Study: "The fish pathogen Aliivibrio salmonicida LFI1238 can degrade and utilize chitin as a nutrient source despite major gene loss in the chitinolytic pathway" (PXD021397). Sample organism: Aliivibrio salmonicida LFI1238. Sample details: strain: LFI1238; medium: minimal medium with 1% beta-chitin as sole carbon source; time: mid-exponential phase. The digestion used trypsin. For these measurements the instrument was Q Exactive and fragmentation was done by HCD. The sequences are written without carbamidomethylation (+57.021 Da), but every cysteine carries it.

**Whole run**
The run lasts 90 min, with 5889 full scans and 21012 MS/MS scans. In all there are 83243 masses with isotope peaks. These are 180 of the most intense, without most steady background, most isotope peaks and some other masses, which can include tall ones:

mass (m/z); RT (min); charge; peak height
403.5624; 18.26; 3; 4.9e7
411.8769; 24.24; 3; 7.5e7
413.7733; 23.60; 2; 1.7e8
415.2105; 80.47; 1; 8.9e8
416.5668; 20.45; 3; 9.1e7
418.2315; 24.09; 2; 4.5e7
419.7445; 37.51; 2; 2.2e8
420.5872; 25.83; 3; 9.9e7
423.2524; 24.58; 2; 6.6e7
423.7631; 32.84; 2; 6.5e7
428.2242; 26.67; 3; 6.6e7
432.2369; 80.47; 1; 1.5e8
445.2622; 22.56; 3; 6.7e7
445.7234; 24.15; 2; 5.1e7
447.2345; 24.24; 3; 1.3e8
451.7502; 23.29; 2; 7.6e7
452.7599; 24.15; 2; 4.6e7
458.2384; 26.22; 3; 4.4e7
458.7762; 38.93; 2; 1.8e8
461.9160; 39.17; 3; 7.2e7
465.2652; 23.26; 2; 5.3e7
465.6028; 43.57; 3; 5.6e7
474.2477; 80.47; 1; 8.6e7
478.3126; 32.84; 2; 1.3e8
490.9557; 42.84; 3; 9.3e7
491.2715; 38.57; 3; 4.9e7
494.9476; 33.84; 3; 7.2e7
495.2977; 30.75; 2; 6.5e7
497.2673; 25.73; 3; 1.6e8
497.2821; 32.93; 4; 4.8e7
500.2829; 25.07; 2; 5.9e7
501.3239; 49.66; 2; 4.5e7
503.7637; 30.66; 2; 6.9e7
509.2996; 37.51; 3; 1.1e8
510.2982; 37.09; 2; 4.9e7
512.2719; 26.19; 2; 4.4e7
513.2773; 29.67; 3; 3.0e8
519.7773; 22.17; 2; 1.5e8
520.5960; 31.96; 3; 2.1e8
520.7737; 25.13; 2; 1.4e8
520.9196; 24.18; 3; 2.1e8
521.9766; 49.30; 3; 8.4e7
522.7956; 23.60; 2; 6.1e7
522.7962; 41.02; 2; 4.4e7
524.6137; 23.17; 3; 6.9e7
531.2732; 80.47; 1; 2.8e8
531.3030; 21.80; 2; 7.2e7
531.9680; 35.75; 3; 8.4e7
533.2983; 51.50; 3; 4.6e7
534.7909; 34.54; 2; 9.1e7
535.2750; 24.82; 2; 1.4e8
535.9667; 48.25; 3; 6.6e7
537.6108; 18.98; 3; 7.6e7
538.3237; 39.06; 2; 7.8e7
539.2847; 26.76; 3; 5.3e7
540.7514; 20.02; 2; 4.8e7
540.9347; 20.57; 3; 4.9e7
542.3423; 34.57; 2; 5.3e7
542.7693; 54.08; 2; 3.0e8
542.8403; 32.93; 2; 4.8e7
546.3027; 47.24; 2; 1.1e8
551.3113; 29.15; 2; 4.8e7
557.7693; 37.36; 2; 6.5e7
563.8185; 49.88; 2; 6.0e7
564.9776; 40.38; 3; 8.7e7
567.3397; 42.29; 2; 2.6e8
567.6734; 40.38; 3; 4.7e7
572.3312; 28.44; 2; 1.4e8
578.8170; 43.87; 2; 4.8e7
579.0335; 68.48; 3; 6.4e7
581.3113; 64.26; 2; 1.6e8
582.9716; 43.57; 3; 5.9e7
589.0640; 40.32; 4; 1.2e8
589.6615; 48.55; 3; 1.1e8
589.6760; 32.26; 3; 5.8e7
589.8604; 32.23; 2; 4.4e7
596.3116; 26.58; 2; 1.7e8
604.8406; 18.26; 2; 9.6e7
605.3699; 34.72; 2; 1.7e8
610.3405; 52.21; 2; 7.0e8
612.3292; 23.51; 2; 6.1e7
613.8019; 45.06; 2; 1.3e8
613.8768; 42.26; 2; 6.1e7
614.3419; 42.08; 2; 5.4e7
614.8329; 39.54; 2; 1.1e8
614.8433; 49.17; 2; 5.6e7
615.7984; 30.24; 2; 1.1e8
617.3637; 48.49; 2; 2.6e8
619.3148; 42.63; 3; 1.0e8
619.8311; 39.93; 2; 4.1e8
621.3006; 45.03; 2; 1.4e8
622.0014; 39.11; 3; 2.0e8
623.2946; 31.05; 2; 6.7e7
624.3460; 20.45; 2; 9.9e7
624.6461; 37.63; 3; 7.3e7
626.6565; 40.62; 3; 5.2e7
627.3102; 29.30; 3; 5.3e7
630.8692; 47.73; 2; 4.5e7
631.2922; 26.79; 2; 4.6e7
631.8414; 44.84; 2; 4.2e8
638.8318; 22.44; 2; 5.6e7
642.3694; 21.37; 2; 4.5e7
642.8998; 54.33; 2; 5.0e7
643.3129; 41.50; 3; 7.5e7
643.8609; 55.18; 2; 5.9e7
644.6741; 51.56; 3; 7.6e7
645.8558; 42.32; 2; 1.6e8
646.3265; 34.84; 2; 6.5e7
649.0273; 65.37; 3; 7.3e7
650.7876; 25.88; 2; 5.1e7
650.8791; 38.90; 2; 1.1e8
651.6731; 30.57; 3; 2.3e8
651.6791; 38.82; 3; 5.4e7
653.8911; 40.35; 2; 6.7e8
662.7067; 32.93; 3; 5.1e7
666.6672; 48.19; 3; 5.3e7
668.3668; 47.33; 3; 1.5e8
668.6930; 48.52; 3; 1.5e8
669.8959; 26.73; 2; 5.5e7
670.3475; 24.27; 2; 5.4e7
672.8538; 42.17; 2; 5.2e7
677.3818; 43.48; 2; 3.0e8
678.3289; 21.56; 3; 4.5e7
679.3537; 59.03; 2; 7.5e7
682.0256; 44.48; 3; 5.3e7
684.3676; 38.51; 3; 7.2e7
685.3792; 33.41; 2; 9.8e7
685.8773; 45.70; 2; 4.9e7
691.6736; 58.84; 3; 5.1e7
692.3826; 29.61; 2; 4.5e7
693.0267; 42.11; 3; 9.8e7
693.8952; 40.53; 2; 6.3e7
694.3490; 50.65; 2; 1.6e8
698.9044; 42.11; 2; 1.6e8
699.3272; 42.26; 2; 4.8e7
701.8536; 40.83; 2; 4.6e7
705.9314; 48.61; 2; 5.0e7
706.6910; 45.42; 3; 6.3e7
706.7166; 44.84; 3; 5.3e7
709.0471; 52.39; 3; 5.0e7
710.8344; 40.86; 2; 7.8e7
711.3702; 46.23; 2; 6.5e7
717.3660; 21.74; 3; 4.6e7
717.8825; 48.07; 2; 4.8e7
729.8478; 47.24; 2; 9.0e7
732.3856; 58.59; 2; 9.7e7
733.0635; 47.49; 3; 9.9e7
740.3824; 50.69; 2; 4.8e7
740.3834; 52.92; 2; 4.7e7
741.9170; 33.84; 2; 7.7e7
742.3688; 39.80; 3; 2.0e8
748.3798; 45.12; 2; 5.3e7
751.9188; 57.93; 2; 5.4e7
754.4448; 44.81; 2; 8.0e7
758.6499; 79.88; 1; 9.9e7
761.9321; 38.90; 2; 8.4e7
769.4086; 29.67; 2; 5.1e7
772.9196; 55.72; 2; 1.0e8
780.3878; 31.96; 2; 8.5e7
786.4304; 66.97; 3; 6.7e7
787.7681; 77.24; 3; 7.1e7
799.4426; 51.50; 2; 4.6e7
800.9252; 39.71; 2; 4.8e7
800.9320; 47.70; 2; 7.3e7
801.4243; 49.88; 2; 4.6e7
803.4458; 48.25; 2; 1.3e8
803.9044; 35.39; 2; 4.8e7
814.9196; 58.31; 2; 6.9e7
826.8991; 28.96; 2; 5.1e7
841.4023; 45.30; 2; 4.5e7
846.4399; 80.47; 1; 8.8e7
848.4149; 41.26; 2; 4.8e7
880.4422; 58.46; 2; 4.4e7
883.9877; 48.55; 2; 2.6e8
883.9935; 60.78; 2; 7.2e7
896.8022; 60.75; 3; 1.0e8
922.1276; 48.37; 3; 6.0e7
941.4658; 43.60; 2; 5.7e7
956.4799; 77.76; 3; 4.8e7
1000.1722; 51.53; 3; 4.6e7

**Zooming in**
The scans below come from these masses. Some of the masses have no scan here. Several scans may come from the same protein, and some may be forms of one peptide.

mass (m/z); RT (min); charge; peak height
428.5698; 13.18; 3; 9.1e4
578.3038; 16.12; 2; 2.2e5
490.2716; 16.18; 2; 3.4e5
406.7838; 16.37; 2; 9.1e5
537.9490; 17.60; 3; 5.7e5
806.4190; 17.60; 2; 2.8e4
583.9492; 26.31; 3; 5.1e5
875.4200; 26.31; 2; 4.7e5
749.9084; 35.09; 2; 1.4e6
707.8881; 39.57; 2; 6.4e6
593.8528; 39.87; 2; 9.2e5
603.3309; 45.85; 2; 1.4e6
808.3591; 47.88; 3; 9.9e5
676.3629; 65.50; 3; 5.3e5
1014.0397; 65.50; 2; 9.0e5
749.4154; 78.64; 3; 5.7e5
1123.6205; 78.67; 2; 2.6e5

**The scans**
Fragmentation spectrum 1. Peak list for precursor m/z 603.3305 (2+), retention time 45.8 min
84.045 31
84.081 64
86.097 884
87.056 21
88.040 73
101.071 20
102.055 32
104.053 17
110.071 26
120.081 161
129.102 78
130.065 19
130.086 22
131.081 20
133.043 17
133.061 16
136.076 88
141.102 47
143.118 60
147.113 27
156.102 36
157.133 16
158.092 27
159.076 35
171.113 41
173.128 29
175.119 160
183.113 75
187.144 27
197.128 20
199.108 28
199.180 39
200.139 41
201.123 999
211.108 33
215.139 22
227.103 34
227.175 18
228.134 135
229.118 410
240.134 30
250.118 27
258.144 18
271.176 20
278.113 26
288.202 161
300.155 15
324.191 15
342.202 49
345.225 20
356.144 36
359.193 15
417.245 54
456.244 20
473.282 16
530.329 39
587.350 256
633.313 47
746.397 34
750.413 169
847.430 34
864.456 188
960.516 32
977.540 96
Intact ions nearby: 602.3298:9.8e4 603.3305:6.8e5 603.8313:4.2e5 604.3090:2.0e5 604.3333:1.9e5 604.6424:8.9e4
First choice: DILNYGLEIR
Confidence in the match: very strong
Labelled peaks: y1 = 175.119; y2 = 288.202; y3 = 417.245; y4 = 530.329; y5 = 587.350; y6 = 750.413; y7 = 864.456; y8 = 977.540; b2 = 229.118; b3 = 342.202; b4 = 456.244; y1-NH3 = 158.092; y2-NH3 = 271.176; y7-NH3 = 847.430; y8-NH3 = 960.516; b2-H2O = 211.108; b3-H2O = 324.191; a1 = 88.040; a2 = 201.123; GL-CO internal = 143.118; GL internal = 171.113; IL-CO internal = 199.180; LN-CO internal = 200.139; IL internal = 227.175; LN internal = 228.134; NY-CO internal = 250.118; NY internal = 278.113; GLE internal = 300.155; immonium E-H2O = 84.045; immonium L/I = 86.097; immonium N = 87.056; immonium E = 102.055; immonium Y = 136.076

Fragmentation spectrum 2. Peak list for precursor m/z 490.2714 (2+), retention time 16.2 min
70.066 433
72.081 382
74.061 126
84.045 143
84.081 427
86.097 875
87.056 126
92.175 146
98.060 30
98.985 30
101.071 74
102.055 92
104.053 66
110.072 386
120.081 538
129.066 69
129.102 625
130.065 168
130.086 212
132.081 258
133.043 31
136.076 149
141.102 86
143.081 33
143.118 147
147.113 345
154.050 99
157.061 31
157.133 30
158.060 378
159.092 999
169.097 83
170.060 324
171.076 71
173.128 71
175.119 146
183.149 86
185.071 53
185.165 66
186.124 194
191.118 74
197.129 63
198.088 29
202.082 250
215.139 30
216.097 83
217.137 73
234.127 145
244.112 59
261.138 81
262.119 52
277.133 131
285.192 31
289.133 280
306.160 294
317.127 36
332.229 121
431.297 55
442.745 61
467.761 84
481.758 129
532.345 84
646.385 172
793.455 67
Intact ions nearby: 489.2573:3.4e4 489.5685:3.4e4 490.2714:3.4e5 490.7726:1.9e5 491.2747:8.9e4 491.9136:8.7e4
First choice: WFNTVGKK
Confidence in the match: very strong
Labelled peaks: y1 = 147.113; y3 = 332.229; y4 = 431.297; y5 = 532.345; y6 = 646.385; y7 = 793.455; y1-H2O = 129.102; y1-NH3 = 130.086; a2 = 306.160; prec-NH3^2 = 481.758; VGK internal = 285.192; immonium V = 72.081; immonium T = 74.061; immonium K-NH3 = 84.081; immonium N = 87.056; immonium F = 120.081; immonium W = 159.092

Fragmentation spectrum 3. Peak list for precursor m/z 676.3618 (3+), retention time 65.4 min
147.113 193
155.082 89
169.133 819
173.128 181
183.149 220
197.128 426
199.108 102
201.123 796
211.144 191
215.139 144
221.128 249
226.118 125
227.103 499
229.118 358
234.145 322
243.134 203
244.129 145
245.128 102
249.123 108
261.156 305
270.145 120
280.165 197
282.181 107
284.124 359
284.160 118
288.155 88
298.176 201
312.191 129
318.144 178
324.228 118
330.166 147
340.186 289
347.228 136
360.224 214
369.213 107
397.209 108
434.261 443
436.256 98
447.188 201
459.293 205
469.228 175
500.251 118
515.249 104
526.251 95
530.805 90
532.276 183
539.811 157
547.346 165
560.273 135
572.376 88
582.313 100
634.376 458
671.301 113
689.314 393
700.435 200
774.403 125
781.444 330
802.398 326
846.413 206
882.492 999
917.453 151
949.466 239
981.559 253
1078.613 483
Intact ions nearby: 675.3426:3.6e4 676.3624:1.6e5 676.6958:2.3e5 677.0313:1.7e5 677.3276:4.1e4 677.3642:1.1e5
First choice: YGPEIEIFPVTFSISLSK
Confidence in the match: very strong
Labelled peaks: y1 = 147.113; y2 = 234.145; y3 = 347.228; y4 = 434.261; y5 = 547.346; y6 = 634.376; y7 = 781.444; y8 = 882.492; y9 = 981.559; y10 = 1078.613; y10^2 = 539.811; b3 = 318.144; b4 = 447.188; b5 = 560.273; b6 = 689.314; b7 = 802.398; b8 = 949.466; y10-H2O^2 = 530.805; b6-H2O = 671.301; a5 = 532.276; a7 = 774.403; SIS-H2O internal = 270.145; PVT-H2O internal = 280.165; GPE internal = 284.124; SIS internal = 288.155; PVT internal = 298.176; PEI internal = 340.186; GPEI internal = 397.209; PEIE internal = 469.228; PEIEI internal = 582.313

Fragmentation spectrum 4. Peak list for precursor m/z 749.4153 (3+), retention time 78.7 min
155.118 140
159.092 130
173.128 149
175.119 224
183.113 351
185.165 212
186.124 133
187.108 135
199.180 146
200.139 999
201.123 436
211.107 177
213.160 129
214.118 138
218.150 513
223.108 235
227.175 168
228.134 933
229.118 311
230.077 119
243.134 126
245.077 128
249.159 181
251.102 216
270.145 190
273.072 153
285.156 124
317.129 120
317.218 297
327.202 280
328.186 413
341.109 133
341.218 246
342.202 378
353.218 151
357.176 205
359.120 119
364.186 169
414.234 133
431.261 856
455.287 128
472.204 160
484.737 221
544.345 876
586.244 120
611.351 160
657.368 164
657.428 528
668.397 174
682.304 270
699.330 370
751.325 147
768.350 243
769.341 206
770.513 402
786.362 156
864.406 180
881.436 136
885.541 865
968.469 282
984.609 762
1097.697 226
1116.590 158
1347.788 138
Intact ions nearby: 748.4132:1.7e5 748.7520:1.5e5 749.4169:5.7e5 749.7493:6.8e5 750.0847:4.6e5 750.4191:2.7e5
First choice: NLEDNLSISYLVDLLLNVAK
Confidence in the match: very strong
Labelled peaks: y2 = 218.150; y3 = 317.218; y4 = 431.261; y5 = 544.345; y6 = 657.428; y7 = 770.513; y8 = 885.541; y9 = 984.609; y10 = 1097.697; y12 = 1347.788; b2 = 228.134; b3 = 357.176; b4 = 472.204; b5 = 586.244; b6 = 699.330; b7 = 786.362; y2-NH3 = 201.123; y4-NH3 = 414.234; b2-NH3 = 211.107; b6-NH3 = 682.304; b7-H2O = 768.350; b7-NH3 = 769.341; b8-H2O = 881.436; b9-H2O = 968.469; a2 = 200.139; LV-CO internal = 185.165; NV-CO internal = 186.124; LL-CO internal = 199.180; LV internal = 213.160; NV internal = 214.118; SY-CO internal = 223.108; LL internal = 227.175; DL internal = 229.118; DN internal = 230.077; LE internal = 243.134; ED internal = 245.077; SY internal = 251.102; NVA internal = 285.156; LNV internal = 327.202; LVD internal = 328.186; EDN-H2O internal = 341.109; LLN internal = 341.218; DLL internal = 342.202; EDN internal = 359.120; ISY internal = 364.186; DLLL internal = 455.287

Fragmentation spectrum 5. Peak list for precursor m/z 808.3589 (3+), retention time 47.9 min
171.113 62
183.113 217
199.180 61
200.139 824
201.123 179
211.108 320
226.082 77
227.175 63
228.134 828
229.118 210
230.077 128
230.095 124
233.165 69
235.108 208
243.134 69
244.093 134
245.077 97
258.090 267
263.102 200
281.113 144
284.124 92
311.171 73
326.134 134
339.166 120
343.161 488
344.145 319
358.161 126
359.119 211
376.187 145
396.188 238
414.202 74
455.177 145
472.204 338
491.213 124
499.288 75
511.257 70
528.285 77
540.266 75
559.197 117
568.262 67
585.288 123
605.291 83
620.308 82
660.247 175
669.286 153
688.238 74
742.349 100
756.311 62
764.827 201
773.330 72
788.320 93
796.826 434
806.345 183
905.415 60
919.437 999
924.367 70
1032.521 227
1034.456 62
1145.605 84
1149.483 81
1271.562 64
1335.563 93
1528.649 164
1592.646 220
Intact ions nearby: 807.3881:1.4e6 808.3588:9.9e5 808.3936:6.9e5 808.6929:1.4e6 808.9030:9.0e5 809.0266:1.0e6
First choice: NLDIDFLPCWDEVHSSNM(+15.99)SK
Confidence in the match: strong
Labelled peaks: y6 = 669.286; y7 = 806.345; y8 = 905.415; y9 = 1034.456; y10 = 1149.483; y11 = 1335.563; y13 = 1592.646; y13^2 = 796.826; b2 = 228.134; b3 = 343.161; y6-CH4SO = 605.291; y7-CH4SO = 742.349; y11-CH4SO = 1271.562; y13-CH4SO = 1528.649; y13-CH4SO^2 = 764.827; b2-NH3 = 211.108; b3-NH3 = 326.134; a2 = 200.139; DID internal = 344.145; IDF internal = 376.187; DIDF internal = 491.213; PCWD internal = 559.197; PCWDE internal = 688.238
Probably mixed in: INDELLPAMNMDLK, charge 2, m/z 808.91; its peaks: b4 = 472.204; b5 = 585.288; y5 = 620.308; y8 = 919.437; y9 = 1032.521; y10 = 1145.605

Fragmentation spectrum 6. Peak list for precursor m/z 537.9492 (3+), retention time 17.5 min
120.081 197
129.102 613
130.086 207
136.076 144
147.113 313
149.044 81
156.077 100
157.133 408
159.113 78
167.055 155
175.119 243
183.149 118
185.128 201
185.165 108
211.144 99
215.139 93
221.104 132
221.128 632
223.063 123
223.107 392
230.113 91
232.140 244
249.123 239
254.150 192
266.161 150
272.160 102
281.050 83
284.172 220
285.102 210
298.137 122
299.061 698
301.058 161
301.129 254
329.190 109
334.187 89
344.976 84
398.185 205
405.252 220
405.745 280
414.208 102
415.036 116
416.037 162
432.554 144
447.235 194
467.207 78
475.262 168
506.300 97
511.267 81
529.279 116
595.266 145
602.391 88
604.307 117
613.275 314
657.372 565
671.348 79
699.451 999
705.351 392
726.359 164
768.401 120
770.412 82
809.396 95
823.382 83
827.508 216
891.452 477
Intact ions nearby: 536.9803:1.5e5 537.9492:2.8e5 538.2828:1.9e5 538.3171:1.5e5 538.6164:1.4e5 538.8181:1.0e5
First choice: M(+15.99)HLSQLTQPIYHK
Confidence in the match: very strong
Labelled peaks: y1 = 147.113; y2 = 284.172; y3 = 447.235; y5 = 657.372; y5^2 = 329.190; b2 = 285.102; b3 = 398.185; b5 = 613.275; b6 = 726.359; b7^2 = 414.208; y1-H2O = 129.102; y1-NH3 = 130.086; y2-H2O = 266.161; y6-NH3 = 768.401; b2-CH4SO = 221.104; b3-CH4SO = 334.187; b4-H2O = 467.207; b5-H2O = 595.266; b5-H2O^2 = 298.137; b7-H2O = 809.396; PIYH internal = 511.267; immonium Y = 136.076

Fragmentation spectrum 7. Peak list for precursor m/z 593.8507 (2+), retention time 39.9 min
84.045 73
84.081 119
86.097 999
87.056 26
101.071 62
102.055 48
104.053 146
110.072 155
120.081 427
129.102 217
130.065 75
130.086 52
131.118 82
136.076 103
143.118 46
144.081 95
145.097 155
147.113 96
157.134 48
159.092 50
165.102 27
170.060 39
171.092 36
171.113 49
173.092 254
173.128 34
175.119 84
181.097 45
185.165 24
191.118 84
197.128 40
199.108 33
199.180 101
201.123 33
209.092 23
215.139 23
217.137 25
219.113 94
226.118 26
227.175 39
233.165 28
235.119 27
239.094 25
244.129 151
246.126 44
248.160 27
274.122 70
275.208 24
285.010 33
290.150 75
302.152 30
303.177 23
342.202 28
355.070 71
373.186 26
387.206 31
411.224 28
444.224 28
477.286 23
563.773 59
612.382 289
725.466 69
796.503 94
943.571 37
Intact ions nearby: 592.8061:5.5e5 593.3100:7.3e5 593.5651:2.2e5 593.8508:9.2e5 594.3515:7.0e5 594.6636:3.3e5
First choice: TAAFALPVIQR
Confidence in the match: very strong
Labelled peaks: y1 = 175.119; y2 = 303.177; y5 = 612.382; y6 = 725.466; y7 = 796.503; y8 = 943.571; b2 = 173.092; b3 = 244.129; b3-H2O = 226.118; b4-H2O = 373.186; b5-H2O = 444.224; a2 = 145.097; AF-CO internal = 191.118; PV internal = 197.128; AF internal = 219.113; AAF internal = 290.150; immonium Q-NH3 = 84.045; immonium L/I = 86.097; immonium Q = 101.071; immonium F = 120.081

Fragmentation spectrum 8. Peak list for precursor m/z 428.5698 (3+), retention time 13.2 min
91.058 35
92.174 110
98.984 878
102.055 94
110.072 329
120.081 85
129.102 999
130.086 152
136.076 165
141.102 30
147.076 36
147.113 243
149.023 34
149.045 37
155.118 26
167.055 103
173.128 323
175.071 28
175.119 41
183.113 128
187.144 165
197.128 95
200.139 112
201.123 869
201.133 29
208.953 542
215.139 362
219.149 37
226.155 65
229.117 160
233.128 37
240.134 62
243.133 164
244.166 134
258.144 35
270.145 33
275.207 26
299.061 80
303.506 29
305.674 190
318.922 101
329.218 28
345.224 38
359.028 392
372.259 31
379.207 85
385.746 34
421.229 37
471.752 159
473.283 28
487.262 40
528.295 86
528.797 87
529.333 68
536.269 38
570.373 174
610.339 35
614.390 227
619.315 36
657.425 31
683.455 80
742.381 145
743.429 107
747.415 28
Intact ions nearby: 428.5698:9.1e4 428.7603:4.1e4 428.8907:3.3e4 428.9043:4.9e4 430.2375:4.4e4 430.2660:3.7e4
First choice: DLITVSHNEKK
Confidence in the match: very strong
Labelled peaks: y1 = 147.113; y2 = 275.207; y6 = 742.381; y7^2 = 421.229; y8^2 = 471.752; y9^2 = 528.295; b2 = 229.117; y1-H2O = 129.102; y1-NH3 = 130.086; a2 = 201.123; immonium E = 102.055; immonium H = 110.072; y9^2 iso1 = 528.797

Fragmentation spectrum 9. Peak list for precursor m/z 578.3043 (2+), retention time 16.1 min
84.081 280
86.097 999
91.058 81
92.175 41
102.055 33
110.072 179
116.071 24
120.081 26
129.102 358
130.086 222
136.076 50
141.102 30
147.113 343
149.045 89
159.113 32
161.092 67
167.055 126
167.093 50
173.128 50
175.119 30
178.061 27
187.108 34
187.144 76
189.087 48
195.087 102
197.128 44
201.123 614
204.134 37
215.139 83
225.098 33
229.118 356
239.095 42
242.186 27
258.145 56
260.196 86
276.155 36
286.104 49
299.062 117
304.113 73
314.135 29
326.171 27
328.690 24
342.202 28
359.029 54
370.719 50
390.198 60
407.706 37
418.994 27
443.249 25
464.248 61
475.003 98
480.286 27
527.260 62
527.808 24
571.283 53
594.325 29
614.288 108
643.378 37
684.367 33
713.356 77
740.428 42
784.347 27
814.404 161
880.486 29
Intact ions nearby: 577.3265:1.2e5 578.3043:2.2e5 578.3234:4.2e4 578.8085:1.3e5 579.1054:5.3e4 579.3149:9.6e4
Against scan 8, the neutral mass is about 128.09 Da lighter. The peaks in common include that scan's b2 and y1. Moved by the same mass, divided by the ion's charge: that scan's y6 to 614.288 (y5 here), y8^2 to 407.706 (y7^2 here), y9^2 to 464.248 (y8^2 here).
First choice: DLITVSHNEK
Confidence in the match: very strong
Labelled peaks: y1 = 147.113; y2 = 276.155; y3 = 390.198; y4 = 527.260; y5 = 614.288; y6 = 713.356; y7 = 814.404; y7^2 = 407.706; y8^2 = 464.248; b2 = 229.118; b3 = 342.202; b4 = 443.249; y1-H2O = 129.102; y1-NH3 = 130.086; y2-H2O = 258.145; a2 = 201.123; VS-CO internal = 159.113; VS internal = 187.108; IT-CO internal = 187.144; IT-H2O internal = 197.128; IT internal = 215.139; SH internal = 225.098; immonium K-NH3 = 84.081; immonium L/I = 86.097; immonium E = 102.055; immonium H = 110.072

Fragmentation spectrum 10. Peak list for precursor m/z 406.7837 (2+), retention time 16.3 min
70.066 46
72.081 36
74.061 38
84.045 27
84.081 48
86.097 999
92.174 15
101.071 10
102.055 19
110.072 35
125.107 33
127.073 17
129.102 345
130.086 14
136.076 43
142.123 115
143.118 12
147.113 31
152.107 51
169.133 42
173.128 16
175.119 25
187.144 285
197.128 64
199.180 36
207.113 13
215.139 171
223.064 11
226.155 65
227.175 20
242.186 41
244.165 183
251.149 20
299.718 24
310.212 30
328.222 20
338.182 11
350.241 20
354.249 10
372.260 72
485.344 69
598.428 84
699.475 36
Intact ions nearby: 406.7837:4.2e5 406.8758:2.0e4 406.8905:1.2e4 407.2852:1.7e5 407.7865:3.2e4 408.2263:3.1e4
First choice: LTLIKPK
Confidence in the match: very strong
Labelled peaks: y1 = 147.113; y2 = 244.165; y3 = 372.260; y4 = 485.344; y5 = 598.428; y5^2 = 299.718; y6 = 699.475; y6^2 = 350.241; b2 = 215.139; b3 = 328.222; y1-H2O = 129.102; y1-NH3 = 130.086; y2-H2O = 226.155; y3-H2O = 354.249; b2-H2O = 197.128; b3-H2O = 310.212; a2 = 187.144; LI-CO internal = 199.180; LI internal = 227.175; IK internal = 242.186; immonium P = 70.066; immonium T = 74.061; immonium K-NH3 = 84.081; immonium L/I = 86.097

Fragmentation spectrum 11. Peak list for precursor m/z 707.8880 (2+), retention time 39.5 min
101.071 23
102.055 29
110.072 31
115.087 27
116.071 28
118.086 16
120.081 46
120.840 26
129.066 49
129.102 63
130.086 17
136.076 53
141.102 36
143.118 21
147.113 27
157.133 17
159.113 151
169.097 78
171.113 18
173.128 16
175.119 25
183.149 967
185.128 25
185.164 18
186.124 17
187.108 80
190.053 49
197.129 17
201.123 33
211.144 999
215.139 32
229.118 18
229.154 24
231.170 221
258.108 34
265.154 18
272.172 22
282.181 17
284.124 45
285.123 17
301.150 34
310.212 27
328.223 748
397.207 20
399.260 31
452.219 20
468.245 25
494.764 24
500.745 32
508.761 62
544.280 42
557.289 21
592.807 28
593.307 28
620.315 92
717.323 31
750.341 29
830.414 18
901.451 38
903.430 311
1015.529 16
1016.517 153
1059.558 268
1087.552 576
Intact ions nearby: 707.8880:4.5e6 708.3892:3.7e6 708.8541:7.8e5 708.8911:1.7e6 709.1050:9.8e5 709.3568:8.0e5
First choice: SVNYRPADLAPLV
Confidence in the match: very strong
Labelled peaks: y1 = 118.086; y2 = 231.170; y3 = 328.223; y4 = 399.260; b2 = 187.108; b3 = 301.150; b5 = 620.315; b8 = 903.430; b8^2 = 452.219; b9 = 1016.517; b9^2 = 508.761; b10 = 1087.552; b10^2 = 544.280; b11^2 = 592.807; y3-H2O = 310.212; b2-H2O = 169.097; b3-NH3 = 284.124; a2 = 159.113; a10 = 1059.558; LA-CO internal = 157.133; PL-CO internal = 183.149; LA internal = 185.128; DL-CO internal = 201.123; PL internal = 211.144; DL internal = 229.118; LAP internal = 282.181; PADL internal = 397.207; PADLA internal = 468.245; immonium Y = 136.076; b11^2 iso1 = 593.307

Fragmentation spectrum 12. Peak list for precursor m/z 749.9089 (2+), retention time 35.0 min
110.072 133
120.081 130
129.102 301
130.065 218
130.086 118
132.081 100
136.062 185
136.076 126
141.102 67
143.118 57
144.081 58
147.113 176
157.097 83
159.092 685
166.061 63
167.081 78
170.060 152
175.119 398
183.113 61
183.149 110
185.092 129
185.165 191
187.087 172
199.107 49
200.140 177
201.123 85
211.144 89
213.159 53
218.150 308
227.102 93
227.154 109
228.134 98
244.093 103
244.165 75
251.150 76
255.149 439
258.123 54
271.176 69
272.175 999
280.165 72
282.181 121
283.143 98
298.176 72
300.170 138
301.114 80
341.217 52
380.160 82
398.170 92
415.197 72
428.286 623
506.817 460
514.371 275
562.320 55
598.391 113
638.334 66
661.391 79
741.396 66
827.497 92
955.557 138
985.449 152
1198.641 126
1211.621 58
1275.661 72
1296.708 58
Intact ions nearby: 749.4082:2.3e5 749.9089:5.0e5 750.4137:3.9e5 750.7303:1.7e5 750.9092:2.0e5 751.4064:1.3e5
First choice: WIDQGATQGLPIAK as its M+1 isotope
Confidence in the match: strong
Labelled peaks: y1 = 147.113; y2 = 218.150; y4 = 428.286; y6 = 598.391; y8 = 827.497; y10 = 955.557; y12 = 1198.641; b2 = 300.170; b3 = 415.197; y1-H2O = 129.102; y1-NH3 = 130.086; y2-H2O = 200.140; y2-NH3 = 201.123; a2 = 272.175; PIA internal = 282.181; DQG internal = 301.114; immonium W = 159.092

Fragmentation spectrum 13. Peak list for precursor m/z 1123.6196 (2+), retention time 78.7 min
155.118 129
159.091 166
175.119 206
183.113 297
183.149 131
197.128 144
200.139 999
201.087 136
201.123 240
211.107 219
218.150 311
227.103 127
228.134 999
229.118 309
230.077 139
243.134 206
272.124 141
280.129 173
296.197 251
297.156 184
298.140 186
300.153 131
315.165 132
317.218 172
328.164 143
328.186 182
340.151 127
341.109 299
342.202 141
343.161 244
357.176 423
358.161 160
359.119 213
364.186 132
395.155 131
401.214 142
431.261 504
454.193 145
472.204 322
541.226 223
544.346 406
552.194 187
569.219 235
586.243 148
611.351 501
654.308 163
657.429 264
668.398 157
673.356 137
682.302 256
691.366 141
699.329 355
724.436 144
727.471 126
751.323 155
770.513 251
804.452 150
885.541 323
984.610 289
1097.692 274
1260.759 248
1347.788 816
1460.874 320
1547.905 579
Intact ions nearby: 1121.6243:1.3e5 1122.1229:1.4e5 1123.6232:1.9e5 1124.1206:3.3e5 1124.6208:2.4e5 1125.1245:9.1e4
Same neutral mass as scan 4, at another charge and at about the same time. Recurring here: scan 4's y4, y5, y6, y7, y8, y9, y10 and y12.
First choice: NLEDNLSISYLVDLLLNVAK
Confidence in the match: very strong
Labelled peaks: y2 = 218.150; y3 = 317.218; y4 = 431.261; y5 = 544.346; y6 = 657.429; y7 = 770.513; y8 = 885.541; y9 = 984.610; y10 = 1097.692; y11 = 1260.759; y12 = 1347.788; y13 = 1460.874; y14 = 1547.905; b2 = 228.134; b3 = 357.176; b4 = 472.204; b5 = 586.243; b6 = 699.329; y2-NH3 = 201.123; b2-NH3 = 211.107; b3-NH3 = 340.151; b4-H2O = 454.193; b5-NH3 = 569.219; b6-NH3 = 682.302; a2 = 200.139; DL internal = 229.118; DN internal = 230.077; LE internal = 243.134; NLS-H2O internal = 297.156; NLS internal = 315.165; LVD internal = 328.186; EDN-H2O internal = 341.109; DLL internal = 342.202; DNL internal = 343.161; LED internal = 358.161; EDN internal = 359.119; ISY internal = 364.186

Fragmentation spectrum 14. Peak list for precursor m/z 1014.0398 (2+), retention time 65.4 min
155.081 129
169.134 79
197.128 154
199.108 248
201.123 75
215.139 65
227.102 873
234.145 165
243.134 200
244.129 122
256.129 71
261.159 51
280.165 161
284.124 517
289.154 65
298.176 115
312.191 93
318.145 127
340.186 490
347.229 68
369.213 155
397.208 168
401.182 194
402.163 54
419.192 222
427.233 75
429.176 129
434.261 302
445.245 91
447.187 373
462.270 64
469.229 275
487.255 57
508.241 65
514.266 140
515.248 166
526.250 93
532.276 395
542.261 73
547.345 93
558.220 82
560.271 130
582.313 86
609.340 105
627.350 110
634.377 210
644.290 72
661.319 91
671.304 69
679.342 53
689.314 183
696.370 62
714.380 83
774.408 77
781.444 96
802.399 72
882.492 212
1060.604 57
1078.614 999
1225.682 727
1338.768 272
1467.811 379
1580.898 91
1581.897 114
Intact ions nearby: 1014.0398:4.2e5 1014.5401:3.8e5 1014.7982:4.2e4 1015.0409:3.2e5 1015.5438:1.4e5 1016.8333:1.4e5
Same neutral mass as scan 3, at another charge and at about the same time. The peaks in common include that scan's y2, y3, y4, y5, y6, y7, y8 and y10.
First choice: YGPEIEIFPVTFSISLSK
Confidence in the match: very strong
Labelled peaks: y2 = 234.145; y3 = 347.229; y4 = 434.261; y5 = 547.345; y6 = 634.377; y7 = 781.444; y8 = 882.492; y10 = 1078.614; y11 = 1225.682; y12 = 1338.768; y13 = 1467.811; y14 = 1580.898; b3 = 318.145; b4 = 447.187; b5 = 560.271; b6 = 689.314; b7 = 802.399; y10-H2O = 1060.604; b4-H2O = 429.176; b5-H2O = 542.261; b6-H2O = 671.304; a4 = 419.192; a5 = 532.276; a6 = 661.319; a7 = 774.408; GP internal = 155.081; PV-CO internal = 169.134; PV internal = 197.128; PE-CO internal = 199.108; VT internal = 201.123; EI-CO internal = 215.139; PE internal = 227.102; EI internal = 243.134; IF internal = 261.159; PVT-H2O internal = 280.165; GPE internal = 284.124; PVT internal = 298.176; PEI internal = 340.186; GPEI internal = 397.208; FPVT internal = 445.245; PEIE internal = 469.229; EIFP internal = 487.255; PEIEI internal = 582.313; y14 iso1 = 1581.897

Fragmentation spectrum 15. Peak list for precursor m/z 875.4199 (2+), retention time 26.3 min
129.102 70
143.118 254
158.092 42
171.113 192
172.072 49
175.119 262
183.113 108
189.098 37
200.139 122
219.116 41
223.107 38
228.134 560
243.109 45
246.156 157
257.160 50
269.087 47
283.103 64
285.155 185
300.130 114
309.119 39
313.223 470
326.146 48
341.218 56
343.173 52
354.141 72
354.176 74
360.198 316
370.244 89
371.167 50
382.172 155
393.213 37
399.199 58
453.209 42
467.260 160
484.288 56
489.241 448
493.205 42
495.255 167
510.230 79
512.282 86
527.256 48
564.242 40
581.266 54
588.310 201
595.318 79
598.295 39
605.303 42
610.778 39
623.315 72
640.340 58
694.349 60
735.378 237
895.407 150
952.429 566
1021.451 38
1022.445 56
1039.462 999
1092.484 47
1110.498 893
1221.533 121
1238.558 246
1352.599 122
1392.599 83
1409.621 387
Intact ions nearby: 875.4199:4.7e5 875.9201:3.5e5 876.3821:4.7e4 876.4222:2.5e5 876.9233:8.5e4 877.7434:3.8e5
First choice: IGGIGNQASGCFVENAR
Confidence in the match: very strong
Labelled peaks: y1 = 175.119; y2 = 246.156; y3 = 360.198; y4 = 489.241; y5 = 588.310; y6 = 735.378; y7 = 895.407; y8 = 952.429; y9 = 1039.462; y10 = 1110.498; y11 = 1238.558; y12 = 1352.599; y13 = 1409.621; b2 = 171.113; b3 = 228.134; b4 = 341.218; b6 = 512.282; b7 = 640.340; y1-NH3 = 158.092; y3-NH3 = 343.173; y9-H2O = 1021.451; y10-H2O = 1092.484; y11-NH3 = 1221.533; y11-H2O^2 = 610.778; y13-NH3 = 1392.599; b6-NH3 = 495.255; b7-NH3 = 623.315; b8-NH3 = 694.349; a2 = 143.118; a3 = 200.139; a4 = 313.223; a6 = 484.288; GN internal = 172.072; NQ internal = 243.109; IGN internal = 285.155; GNQ internal = 300.130; GNQA internal = 371.167

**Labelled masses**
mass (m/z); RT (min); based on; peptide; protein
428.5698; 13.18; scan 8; DLITVSHNEKK; Lipoprotein (B6EQZ4)
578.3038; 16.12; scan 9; DLITVSHNEK; Lipoprotein (B6EQZ4)
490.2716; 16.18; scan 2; WFNTVGKK; Lipoprotein (B6EQZ4)
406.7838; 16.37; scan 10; LTLIKPK; Lipoprotein (B6EQZ4)
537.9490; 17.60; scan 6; M(+15.99)HLSQLTQPIYHK; SAM-dependent methyltransferase (B6EPZ1)
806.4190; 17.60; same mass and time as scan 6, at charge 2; M(+15.99)HLSQLTQPIYHK; SAM-dependent methyltransferase (B6EPZ1)
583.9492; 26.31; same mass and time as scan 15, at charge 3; IGGIGNQASGCFVENAR; Lipoprotein (B6EQZ4)
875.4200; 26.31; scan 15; IGGIGNQASGCFVENAR; Lipoprotein (B6EQZ4)
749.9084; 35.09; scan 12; WIDQGATQGLPIAK as its M+1 isotope; -
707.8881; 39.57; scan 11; SVNYRPADLAPLV; SAM-dependent methyltransferase (B6EPZ1)
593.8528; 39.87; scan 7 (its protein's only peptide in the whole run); TAAFALPVIQR; Helicase (DEAD/DEAH box helicase) (B6EKB3) (rests on one peptide)
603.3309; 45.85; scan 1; DILNYGLEIR; Lipoprotein (B6EQZ4)
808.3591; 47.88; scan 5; NLDIDFLPCWDEVHSSNM(+15.99)SK; SAM-dependent methyltransferase (B6EPZ1)
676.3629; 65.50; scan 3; YGPEIEIFPVTFSISLSK; Lipoprotein (B6EQZ4)
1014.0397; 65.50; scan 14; YGPEIEIFPVTFSISLSK; Lipoprotein (B6EQZ4)
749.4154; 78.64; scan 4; NLEDNLSISYLVDLLLNVAK; SAM-dependent methyltransferase (B6EPZ1)
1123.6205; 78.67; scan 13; NLEDNLSISYLVDLLLNVAK; SAM-dependent methyltransferase (B6EPZ1)

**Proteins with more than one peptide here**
- Scans 1, 2, 3, 8, 9, 10, 14 and 15: 7 peptides of Lipoprotein (VSAL_II0370, B6EQZ4). These scans cover residues 26-43, 61-78, 95-105, 113-119 and 130-146 of its 169 residues.
- Scans 4, 5, 6, 11 and 13: 4 peptides of SAM-dependent methyltransferase (VSAL_II1103, B6EPZ1). These scans cover residues 1-13, 85-124 and 178-190 of its 190 residues.